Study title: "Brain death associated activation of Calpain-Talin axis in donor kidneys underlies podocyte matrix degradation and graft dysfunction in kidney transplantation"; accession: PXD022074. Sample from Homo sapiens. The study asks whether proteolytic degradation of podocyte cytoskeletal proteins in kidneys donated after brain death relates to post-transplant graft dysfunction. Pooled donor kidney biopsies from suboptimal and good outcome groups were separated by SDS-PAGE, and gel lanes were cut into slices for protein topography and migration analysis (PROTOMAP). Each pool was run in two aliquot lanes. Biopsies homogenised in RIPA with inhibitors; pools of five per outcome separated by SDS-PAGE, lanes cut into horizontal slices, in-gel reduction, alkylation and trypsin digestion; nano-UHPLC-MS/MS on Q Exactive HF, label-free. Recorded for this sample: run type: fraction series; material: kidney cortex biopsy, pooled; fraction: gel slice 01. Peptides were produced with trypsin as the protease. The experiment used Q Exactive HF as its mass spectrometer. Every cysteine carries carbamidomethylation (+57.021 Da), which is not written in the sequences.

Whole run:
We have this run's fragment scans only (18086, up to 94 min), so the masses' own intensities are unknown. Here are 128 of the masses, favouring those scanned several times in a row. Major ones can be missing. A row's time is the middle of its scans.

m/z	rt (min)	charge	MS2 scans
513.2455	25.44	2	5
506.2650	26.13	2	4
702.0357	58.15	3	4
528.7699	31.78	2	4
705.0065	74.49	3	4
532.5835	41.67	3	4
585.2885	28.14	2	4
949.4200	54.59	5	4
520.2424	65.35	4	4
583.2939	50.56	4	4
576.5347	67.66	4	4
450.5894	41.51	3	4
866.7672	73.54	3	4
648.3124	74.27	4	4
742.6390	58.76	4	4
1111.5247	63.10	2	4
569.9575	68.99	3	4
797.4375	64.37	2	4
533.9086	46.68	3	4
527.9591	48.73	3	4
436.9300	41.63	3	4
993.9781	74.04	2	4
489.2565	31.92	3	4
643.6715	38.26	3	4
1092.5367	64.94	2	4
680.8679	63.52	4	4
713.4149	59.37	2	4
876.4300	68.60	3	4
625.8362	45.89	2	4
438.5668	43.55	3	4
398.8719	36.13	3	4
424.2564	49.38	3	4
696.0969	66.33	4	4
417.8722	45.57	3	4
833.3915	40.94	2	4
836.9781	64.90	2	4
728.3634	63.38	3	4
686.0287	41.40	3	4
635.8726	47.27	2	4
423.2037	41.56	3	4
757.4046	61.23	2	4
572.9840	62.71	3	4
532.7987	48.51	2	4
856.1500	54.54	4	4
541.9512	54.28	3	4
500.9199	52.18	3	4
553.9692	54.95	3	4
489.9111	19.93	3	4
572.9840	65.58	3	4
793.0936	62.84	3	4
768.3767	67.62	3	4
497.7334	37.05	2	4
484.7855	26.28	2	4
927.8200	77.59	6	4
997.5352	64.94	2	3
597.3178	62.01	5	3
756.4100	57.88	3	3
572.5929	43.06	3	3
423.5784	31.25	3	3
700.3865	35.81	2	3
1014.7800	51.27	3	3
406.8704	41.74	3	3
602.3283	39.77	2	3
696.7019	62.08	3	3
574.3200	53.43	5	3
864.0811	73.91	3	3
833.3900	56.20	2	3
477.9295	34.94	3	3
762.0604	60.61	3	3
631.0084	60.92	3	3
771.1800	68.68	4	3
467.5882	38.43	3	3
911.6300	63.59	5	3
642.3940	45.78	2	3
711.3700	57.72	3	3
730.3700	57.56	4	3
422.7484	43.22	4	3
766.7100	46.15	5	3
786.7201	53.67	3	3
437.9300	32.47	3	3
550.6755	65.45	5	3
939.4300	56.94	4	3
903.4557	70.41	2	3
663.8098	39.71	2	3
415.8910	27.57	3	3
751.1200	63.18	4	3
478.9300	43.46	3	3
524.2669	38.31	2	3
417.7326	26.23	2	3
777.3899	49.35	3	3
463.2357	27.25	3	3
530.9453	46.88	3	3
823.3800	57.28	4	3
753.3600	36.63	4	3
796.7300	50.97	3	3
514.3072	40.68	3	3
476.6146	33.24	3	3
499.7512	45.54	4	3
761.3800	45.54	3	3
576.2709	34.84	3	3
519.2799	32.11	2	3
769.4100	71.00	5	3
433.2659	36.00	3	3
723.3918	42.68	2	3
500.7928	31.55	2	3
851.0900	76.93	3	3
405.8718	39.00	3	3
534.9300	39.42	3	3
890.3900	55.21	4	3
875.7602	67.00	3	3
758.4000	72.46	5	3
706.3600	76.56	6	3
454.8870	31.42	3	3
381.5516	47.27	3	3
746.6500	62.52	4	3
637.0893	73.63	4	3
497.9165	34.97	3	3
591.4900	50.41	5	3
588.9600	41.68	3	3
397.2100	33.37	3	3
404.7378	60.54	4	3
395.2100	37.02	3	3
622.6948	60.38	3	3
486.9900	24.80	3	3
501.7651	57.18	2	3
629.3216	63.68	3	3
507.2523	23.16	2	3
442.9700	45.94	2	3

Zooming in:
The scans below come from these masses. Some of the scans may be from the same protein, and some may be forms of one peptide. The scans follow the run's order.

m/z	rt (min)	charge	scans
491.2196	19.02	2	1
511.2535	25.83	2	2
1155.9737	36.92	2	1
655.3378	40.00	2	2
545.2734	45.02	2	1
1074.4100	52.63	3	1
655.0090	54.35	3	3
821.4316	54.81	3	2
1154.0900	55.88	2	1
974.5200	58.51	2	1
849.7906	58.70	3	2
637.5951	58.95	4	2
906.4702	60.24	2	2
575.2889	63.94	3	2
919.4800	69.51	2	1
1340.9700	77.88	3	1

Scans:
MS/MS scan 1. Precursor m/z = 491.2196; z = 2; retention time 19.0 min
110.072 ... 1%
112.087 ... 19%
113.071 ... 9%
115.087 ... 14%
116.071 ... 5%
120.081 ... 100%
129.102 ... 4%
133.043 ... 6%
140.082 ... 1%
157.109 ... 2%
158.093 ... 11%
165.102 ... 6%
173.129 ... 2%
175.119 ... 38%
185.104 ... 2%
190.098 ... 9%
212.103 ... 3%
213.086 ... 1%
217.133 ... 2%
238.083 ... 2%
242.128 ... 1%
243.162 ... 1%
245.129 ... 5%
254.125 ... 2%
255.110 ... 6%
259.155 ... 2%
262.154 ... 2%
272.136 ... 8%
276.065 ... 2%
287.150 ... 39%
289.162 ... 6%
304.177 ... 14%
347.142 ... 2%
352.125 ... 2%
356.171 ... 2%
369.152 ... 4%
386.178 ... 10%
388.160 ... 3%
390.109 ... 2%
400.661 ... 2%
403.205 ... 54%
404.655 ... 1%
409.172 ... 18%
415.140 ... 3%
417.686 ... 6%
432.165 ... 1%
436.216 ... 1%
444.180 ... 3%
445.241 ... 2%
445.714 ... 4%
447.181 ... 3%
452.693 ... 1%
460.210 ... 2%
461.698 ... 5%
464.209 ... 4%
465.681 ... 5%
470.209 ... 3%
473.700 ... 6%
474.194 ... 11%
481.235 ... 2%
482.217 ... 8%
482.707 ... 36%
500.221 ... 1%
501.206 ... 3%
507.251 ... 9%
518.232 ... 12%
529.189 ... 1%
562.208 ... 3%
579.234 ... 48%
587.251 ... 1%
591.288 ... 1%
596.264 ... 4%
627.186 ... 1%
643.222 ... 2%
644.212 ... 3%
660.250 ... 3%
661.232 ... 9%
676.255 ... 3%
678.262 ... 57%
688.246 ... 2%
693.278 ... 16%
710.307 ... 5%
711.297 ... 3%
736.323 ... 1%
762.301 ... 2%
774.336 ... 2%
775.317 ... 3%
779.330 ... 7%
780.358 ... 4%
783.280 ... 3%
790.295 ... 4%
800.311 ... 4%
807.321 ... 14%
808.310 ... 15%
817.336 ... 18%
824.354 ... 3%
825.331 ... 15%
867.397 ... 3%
Peptide candidates:
1. FRCDNNR: very strong
Assignments:
- y1, 175.119
- y2, 289.162
- y3, 403.205
- y4, 518.232
- y5, 678.262
- y6++, 417.686
- b2, 304.177
- b3, 464.209
- b4, 579.234
- b5, 693.278
- b5++, 347.142
- b6, 807.321
- y1-H2O, 157.109
- y1-NH3, 158.093
- y2-NH3, 272.136
- y3-NH3, 386.178
- y4-H2O, 500.221
- y4-NH3, 501.206
- y5-H2O, 660.250
- y5-NH3, 661.232
- y6-NH3, 817.336
- y6-NH3++, 409.172
- b2-NH3, 287.150
- b3-NH3, 447.181
- b4-NH3, 562.208
- b5-NH3, 676.255
- b6-NH3, 790.295
- a3, 436.216
- a6, 779.330
- precursor-H2O++, 482.217
- precursor-NH3++, 482.707
- CD internal, 276.065
- CDN internal, 390.109
- RCD internal, 432.165
- imm R-NH3, 112.087
- imm F, 120.081
- imm C(cam), 133.043

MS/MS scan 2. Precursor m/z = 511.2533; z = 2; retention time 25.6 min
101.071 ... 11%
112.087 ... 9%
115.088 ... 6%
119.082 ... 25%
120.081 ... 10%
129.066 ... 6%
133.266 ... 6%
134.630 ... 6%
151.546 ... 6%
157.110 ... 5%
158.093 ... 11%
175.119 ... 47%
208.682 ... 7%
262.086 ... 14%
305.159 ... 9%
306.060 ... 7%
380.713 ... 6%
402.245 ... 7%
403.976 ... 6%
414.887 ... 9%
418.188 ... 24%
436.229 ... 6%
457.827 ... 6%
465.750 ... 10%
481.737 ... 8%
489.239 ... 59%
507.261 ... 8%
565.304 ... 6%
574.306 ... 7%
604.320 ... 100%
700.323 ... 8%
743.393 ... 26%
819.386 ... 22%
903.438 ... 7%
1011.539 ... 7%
Peptide candidates:
1. TCRPGQFR: very strong
Assignments:
- y1, 175.119
- y4, 507.261
- y5, 604.320
- y6++, 380.713
- b2, 262.086
- b3, 418.188
- b6, 700.323
- y1-H2O, 157.110
- y1-NH3, 158.093
- y2-NH3, 305.159
- y6-NH3, 743.393
- y7-NH3, 903.438
- imm Q, 101.071
- imm R-NH3, 112.087
- imm F, 120.081

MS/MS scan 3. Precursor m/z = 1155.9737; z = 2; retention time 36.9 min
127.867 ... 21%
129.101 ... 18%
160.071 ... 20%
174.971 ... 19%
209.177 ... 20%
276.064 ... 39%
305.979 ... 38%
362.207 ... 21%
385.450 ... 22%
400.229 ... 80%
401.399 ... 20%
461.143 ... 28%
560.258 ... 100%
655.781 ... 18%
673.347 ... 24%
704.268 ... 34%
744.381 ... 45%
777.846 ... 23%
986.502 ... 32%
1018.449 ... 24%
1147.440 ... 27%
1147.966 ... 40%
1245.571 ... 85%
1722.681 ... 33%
Peptide candidates:
1. CDGQKDCSDGSDELALCPQR: very strong
Assignments:
- y3, 400.229
- y4, 560.258
- y5, 673.347
- y6, 744.381
- y8, 986.502
- y11, 1245.571
- y15, 1722.681
- y18++, 1018.449
- b2, 276.064
- b4, 461.143
- b6, 704.268
- precursor-NH3++, 1147.440

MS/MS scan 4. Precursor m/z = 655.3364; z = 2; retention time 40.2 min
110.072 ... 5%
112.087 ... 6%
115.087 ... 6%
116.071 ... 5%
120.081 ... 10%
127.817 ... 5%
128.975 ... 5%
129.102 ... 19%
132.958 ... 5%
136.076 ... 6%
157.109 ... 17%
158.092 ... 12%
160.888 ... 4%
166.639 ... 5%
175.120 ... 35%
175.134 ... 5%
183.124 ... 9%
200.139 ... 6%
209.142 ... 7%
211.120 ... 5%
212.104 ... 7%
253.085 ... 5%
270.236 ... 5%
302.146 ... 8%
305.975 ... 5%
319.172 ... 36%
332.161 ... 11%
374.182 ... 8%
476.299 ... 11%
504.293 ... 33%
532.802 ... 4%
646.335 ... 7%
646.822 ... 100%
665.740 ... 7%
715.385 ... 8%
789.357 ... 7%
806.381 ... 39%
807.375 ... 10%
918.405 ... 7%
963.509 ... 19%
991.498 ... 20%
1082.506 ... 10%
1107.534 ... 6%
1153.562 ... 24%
Peptide candidates:
1. RAYIPNFESGR: very strong
Assignments:
- y1, 175.120
- y3, 319.172
- y7, 806.381
- y9, 1082.506
- y10, 1153.562
- b4, 504.293
- b6, 715.385
- b8, 991.498
- y1-H2O, 157.109
- y1-NH3, 158.092
- y3-NH3, 302.146
- y7-NH3, 789.357
- b2-NH3, 211.120
- b3-NH3, 374.182
- a4, 476.299
- a8, 963.509
- precursor-H2O++, 646.335
- precursor-NH3++, 646.822
- PN internal, 212.104
- imm R-NH3, 112.087
- imm F, 120.081
- imm Y, 136.076

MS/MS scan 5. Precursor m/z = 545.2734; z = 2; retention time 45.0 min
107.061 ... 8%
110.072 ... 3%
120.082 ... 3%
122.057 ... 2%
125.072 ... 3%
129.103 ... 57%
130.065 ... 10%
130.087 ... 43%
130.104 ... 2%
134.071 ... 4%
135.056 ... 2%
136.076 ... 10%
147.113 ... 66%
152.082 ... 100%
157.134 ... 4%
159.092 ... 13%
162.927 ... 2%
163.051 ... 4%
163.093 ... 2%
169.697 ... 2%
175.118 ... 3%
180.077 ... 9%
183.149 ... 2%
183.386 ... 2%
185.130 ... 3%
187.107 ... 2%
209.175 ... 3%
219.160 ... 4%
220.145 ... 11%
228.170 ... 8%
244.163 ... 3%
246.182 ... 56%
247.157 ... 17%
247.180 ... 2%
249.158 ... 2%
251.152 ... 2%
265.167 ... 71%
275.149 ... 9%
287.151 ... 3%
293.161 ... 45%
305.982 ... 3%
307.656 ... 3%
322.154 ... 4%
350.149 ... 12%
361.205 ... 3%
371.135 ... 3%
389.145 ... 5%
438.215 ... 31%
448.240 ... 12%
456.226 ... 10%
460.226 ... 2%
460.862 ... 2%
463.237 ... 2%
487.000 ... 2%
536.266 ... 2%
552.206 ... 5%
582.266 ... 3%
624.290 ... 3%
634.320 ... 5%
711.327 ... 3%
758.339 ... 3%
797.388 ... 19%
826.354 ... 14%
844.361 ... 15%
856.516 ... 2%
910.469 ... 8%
Peptide candidates:
1. [Acetyl]-HIYWSDVK: strong
Assignments:
- y1, 147.113
- y2, 246.182
- y3, 361.205
- y4, 448.240
- y5, 634.320
- y6, 797.388
- y7, 910.469
- b1, 180.077
- b2, 293.161
- b3, 456.226
- b6, 844.361
- y1-H2O, 129.103
- y1-NH3, 130.087
- y2-H2O, 228.170
- b2-H2O, 275.149
- b3-H2O, 438.215
- b4-H2O, 624.290
- b5-H2O, 711.327
- b6-H2O, 826.354
- a1, 152.082
- a2, 265.167
- precursor-H2O++, 536.266
- YW-CO internal, 322.154
- YW internal, 350.149
- WSD-H2O internal, 371.135
- WSD internal, 389.145
- IYW internal, 463.237
- YWSD internal, 552.206
- imm H, 110.072
- imm Y, 136.076
- imm W, 159.092
- y1-H2O 13C, 130.104

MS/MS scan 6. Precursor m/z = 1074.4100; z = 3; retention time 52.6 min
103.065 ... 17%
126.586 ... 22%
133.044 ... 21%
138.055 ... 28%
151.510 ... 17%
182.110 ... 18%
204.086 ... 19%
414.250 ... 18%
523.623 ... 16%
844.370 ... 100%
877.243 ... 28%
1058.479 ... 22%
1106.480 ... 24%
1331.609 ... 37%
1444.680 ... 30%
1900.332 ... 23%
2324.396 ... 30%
Peptide candidates:
1. CDGDDDCGDGSDEELHLCLDVPCNSPNR: weak
Assignments:
- y7, 844.370
- y9, 1058.479
- y11, 1331.609
- y12, 1444.680
- y19++, 1106.480
- a1, 133.044

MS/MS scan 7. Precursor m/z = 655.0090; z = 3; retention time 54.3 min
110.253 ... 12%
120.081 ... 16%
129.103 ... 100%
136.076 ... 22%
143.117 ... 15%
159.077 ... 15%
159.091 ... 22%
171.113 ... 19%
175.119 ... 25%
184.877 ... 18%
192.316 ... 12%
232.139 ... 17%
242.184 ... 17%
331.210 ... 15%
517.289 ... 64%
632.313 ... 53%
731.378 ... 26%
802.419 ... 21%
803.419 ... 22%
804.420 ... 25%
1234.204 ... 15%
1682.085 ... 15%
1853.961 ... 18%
Peptide candidates:
1. LKYVM[Oxidation]QPDGIAVDWVGR: very strong
Assignments:
- y1, 175.119
- y2, 232.139
- y3, 331.210
- y4, 517.289
- y5, 632.313
- y6, 731.378
- y7, 802.419
- b2, 242.184
- GI-CO internal, 143.117
- GI internal, 171.113
- imm Y, 136.076
- imm W, 159.091

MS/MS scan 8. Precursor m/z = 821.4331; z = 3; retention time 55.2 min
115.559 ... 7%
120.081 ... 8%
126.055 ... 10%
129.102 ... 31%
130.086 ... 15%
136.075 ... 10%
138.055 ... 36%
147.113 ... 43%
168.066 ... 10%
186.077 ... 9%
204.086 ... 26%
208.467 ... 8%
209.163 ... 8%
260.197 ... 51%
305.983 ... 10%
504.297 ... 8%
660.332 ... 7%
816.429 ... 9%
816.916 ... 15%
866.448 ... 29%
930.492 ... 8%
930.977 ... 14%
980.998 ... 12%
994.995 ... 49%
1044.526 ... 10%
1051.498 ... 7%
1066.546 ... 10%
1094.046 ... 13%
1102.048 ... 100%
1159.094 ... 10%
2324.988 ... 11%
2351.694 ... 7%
Peptide candidates:
1. RAYIPNFESGRNNLVQEVDLK: strong
Assignments:
- y1, 147.113
- y2, 260.197
- b4, 504.297
- b14++, 816.916
- b15++, 866.448
- b16++, 930.492
- b17++, 994.995
- b18++, 1044.526
- b19++, 1102.048
- y1-H2O, 129.102
- y1-NH3, 130.086
- imm F, 120.081
- imm Y, 136.075

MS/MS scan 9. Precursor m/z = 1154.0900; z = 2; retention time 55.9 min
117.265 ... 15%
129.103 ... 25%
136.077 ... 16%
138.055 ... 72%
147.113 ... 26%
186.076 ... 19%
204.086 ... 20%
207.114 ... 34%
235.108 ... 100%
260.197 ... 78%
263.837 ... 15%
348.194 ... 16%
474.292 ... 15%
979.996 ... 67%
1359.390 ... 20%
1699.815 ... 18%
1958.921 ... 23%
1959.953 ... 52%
Peptide candidates:
1. AYIPNFESGRNNLVQEVDLK isolated at M+1: moderate
2. AYIPNFESGRN[Deamidated]NLVQEVDLK: very weak
3. AYIPN[Deamidated]FESGRNNLVQEVDLK: very weak
Either deamidation, or the instrument picked a heavier isotope.
Assignments for the leading candidate:
- y1, 147.113
- y2, 260.197
- y4, 474.292
- y17++, 979.996
- b2, 235.108
- b3, 348.194
- y1-H2O, 129.103
- a2, 207.114
- imm Y, 136.077

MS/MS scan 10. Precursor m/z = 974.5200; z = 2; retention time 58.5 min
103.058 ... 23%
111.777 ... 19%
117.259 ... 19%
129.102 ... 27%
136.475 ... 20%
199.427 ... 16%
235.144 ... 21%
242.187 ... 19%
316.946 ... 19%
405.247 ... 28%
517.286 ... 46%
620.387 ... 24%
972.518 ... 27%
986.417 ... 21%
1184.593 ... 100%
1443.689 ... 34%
Peptide candidates:
1. LKYVMQPDGIAVDWVGR isolated at M+1: strong
Assignments:
- y4, 517.286
- y9, 972.518
- y11, 1184.593
- y13, 1443.689
- b2, 242.187
- b3, 405.247

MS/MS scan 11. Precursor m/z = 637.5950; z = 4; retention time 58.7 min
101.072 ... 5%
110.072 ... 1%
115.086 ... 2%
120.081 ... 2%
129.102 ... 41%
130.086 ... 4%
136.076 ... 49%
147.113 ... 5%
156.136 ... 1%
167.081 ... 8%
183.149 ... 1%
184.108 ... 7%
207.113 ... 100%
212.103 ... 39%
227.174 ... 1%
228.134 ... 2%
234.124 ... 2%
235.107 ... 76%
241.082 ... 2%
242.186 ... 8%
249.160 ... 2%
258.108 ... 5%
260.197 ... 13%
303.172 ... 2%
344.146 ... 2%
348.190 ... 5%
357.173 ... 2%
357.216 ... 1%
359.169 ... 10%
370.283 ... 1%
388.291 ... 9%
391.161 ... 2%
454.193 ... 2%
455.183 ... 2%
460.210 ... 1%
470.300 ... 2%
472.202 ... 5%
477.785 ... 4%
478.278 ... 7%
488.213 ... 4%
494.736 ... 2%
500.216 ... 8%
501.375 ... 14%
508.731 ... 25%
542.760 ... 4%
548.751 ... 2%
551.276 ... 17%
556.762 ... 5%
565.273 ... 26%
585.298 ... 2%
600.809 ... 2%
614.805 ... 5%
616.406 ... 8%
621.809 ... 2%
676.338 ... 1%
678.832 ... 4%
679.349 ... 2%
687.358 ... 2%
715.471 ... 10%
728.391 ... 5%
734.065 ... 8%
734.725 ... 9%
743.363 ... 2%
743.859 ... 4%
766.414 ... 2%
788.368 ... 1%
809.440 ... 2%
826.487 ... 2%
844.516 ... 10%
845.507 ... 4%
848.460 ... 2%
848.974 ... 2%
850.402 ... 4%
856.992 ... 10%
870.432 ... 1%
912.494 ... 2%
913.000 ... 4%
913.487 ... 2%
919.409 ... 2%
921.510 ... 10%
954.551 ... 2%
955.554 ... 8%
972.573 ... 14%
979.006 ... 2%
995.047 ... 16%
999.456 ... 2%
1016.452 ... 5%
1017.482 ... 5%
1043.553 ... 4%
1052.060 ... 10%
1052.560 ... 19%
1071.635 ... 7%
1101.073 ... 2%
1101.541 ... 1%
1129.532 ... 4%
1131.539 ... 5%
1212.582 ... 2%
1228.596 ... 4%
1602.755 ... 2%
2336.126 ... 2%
Peptide candidates:
1. AYIPNFESGRNNLVQEVDLKLK: very strong
Assignments:
- y1, 147.113
- y2, 260.197
- y3, 388.291
- y4, 501.375
- y5, 616.406
- y6, 715.471
- y7, 844.516
- y8, 972.573
- y9, 1071.635
- y15++, 856.992
- y16++, 921.510
- y17++, 995.047
- y18++, 1052.060
- y19+++, 734.065
- b2, 235.107
- b3, 348.190
- y1-H2O, 129.102
- y1-NH3, 130.086
- y2-H2O, 242.186
- y3-H2O, 370.283
- y8-H2O, 954.551
- y8-NH3, 955.554
- y8-H2O++, 477.785
- y8-NH3++, 478.278
- y15-NH3++, 848.460
- y16-H2O++, 912.494
- y16-NH3++, 913.000
- y18-NH3++, 1043.553
- a2, 207.113
- PN-CO internal, 184.108
- PN internal, 212.103
- NL internal, 228.134
- QE internal, 258.108
- EVD internal, 344.146
- DLK internal, 357.216
- PNF internal, 359.169
- NFE internal, 391.161
- DLKL internal, 470.300
- QEVD internal, 472.202
- PNFE internal, 488.213
- imm Q, 101.072
- imm F, 120.081
- imm Y, 136.076
- y18++ 13C, 1052.560

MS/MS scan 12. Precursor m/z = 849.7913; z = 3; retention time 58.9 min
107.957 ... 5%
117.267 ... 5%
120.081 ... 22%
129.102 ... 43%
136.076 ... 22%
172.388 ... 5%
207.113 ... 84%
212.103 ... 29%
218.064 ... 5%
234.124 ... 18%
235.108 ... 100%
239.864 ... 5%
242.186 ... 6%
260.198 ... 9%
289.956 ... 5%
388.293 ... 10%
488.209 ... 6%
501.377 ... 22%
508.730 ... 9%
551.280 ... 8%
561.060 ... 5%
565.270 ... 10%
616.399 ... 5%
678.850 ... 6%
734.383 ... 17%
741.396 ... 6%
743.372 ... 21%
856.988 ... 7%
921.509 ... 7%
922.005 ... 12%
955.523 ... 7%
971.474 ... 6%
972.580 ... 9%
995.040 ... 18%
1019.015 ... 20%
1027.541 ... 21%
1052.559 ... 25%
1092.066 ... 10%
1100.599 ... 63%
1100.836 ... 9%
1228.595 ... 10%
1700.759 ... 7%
The same neutral mass as scan 11, in a different charge state and at about the same time. The peaks in common include that scan's y2, y3, y4, y5, y8, y15++, y16++ and y17++.
Peptide candidates:
1. AYIPNFESGRNNLVQEVDLKLK: strong
Assignments:
- y2, 260.198
- y3, 388.293
- y4, 501.377
- y5, 616.399
- y8, 972.580
- y15++, 856.988
- y16++, 921.509
- y17++, 995.040
- y19++, 1100.599
- b2, 235.108
- y1-H2O, 129.102
- y2-H2O, 242.186
- a2, 207.113
- PN internal, 212.103
- imm F, 120.081
- imm Y, 136.076
- y16++ 13C, 922.005

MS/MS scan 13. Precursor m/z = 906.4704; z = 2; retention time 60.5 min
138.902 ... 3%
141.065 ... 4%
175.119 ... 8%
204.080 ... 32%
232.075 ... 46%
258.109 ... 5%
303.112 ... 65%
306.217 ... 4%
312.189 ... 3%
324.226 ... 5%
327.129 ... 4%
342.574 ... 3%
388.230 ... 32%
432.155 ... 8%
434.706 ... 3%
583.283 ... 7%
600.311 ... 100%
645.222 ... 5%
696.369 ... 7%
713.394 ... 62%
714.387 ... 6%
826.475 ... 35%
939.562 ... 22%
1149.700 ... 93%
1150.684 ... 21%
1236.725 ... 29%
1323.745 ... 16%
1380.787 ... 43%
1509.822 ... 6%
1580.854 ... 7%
Peptide candidates:
1. CAAEGSSPLLLLPDNVR: very strong
Assignments:
- y1, 175.119
- y3, 388.230
- y5, 600.311
- y6, 713.394
- y7, 826.475
- y8, 939.562
- y10, 1149.700
- y11, 1236.725
- y12, 1323.745
- y13, 1380.787
- y14, 1509.822
- y15, 1580.854
- b2, 232.075
- b3, 303.112
- b4, 432.155
- y5-NH3, 583.283
- y6-NH3, 696.369
- b7-H2O, 645.222
- a2, 204.080
- AEG internal, 258.109
- PLL internal, 324.226
- PDN internal, 327.129

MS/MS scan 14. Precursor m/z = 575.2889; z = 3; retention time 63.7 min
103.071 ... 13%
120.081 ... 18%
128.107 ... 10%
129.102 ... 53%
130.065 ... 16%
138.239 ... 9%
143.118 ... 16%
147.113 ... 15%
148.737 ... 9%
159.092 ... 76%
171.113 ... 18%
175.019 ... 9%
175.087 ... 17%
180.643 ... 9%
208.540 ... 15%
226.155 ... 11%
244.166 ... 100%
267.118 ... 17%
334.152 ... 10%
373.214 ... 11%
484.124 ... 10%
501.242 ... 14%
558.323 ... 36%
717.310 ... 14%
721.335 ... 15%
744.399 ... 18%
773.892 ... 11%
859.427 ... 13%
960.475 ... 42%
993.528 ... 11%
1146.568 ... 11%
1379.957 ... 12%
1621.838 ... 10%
Peptide candidates:
1. LGLM[Oxidation]FWTDWGKEPK: very strong
Assignments:
- y1, 147.113
- y2, 244.166
- y3, 373.214
- y5, 558.323
- y6, 744.399
- y7, 859.427
- y8, 960.475
- y9, 1146.568
- b2, 171.113
- y1-H2O, 129.102
- y2-H2O, 226.155
- a2, 143.118
- FW internal, 334.152
- WGKE internal, 501.242
- imm F, 120.081
- imm W, 159.092

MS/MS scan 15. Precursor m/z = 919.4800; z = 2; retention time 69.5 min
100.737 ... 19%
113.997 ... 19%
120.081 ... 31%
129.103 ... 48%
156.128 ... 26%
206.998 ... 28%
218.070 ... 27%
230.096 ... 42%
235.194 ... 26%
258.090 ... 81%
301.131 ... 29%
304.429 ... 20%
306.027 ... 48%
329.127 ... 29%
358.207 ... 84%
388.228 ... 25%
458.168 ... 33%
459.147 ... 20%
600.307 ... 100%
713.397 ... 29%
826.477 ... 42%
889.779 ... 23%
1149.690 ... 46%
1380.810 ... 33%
Against scan 13, this peptide measures about 26.02 Da heavier. Shared peaks include scan 13's y3, y5, y6, y7 and y10. Moved by the same mass: scan 13's b2 to 258.090, b3 to 329.127, b4 to 458.168.
Peptide candidates:
1. [Delta:H(2)C(2)]-CAAEGSSPLLLLPDNVR: strong
Assignments:
- y3, 388.228
- y5, 600.307
- y6, 713.397
- y7, 826.477
- y10, 1149.690
- b2, 258.090
- b3, 329.127
- b4, 458.168
- a2, 230.096
- a3, 301.131

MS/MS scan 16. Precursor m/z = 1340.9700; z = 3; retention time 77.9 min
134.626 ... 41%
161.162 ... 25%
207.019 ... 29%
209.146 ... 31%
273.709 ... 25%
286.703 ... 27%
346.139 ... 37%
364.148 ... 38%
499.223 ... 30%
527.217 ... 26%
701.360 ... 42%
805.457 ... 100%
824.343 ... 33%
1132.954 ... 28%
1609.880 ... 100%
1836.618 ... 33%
Peptide candidates:
1. FSEYLQDEEYIQAVDYDWDPKDIGLSVVYYTVR isolated at M+2: weak
Assignments:
- y5, 701.360
- y14, 1609.880
- y14++, 805.457
- b3, 364.148
- b4, 527.217
- b3-H2O, 346.139

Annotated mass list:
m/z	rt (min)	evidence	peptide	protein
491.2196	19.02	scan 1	FRCDNNR	LRP2
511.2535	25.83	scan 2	TCRPGQFR	LRP2
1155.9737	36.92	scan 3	CDGQKDCSDGSDELALCPQR	LRP2
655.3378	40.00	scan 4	RAYIPNFESGR	LRP2
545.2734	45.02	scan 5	[Acetyl]-HIYWSDVK	LRP2
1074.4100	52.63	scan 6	CDGDDDCGDGSDEELHLCLDVPCNSPNR (uncertain)	LRP2, if the peptide is right
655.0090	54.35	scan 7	LKYVM[Oxidation]QPDGIAVDWVGR	LRP2
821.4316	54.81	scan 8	RAYIPNFESGRNNLVQEVDLK	LRP2
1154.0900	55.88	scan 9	AYIPNFESGRNNLVQEVDLK isolated at M+1 (uncertain)	LRP2
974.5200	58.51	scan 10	LKYVMQPDGIAVDWVGR isolated at M+1	LRP2
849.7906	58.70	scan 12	AYIPNFESGRNNLVQEVDLKLK	LRP2
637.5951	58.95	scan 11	AYIPNFESGRNNLVQEVDLKLK	LRP2
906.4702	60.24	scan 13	CAAEGSSPLLLLPDNVR	LRP2
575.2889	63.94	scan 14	LGLM[Oxidation]FWTDWGKEPK	LRP2
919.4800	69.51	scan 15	[Delta:H(2)C(2)]-CAAEGSSPLLLLPDNVR	LRP2
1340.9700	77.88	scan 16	FSEYLQDEEYIQAVDYDWDPKDIGLSVVYYTVR isolated at M+2 (uncertain)	LRP2, if the peptide is right

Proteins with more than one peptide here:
- Scans 1, 2, 3, 4, 5, 7, 8, 9, 10, 11, 12, 13, 14 and 15: 11 peptides of Low-density lipoprotein receptor-related protein 2 (LRP2, P98164). These scans cover residues 3532-3551, 3634-3641, 3889-3895, 4047-4063, 4117-4162 and 4196-4209 of its 4655 residues. Scans 6 and 16 may belong here too.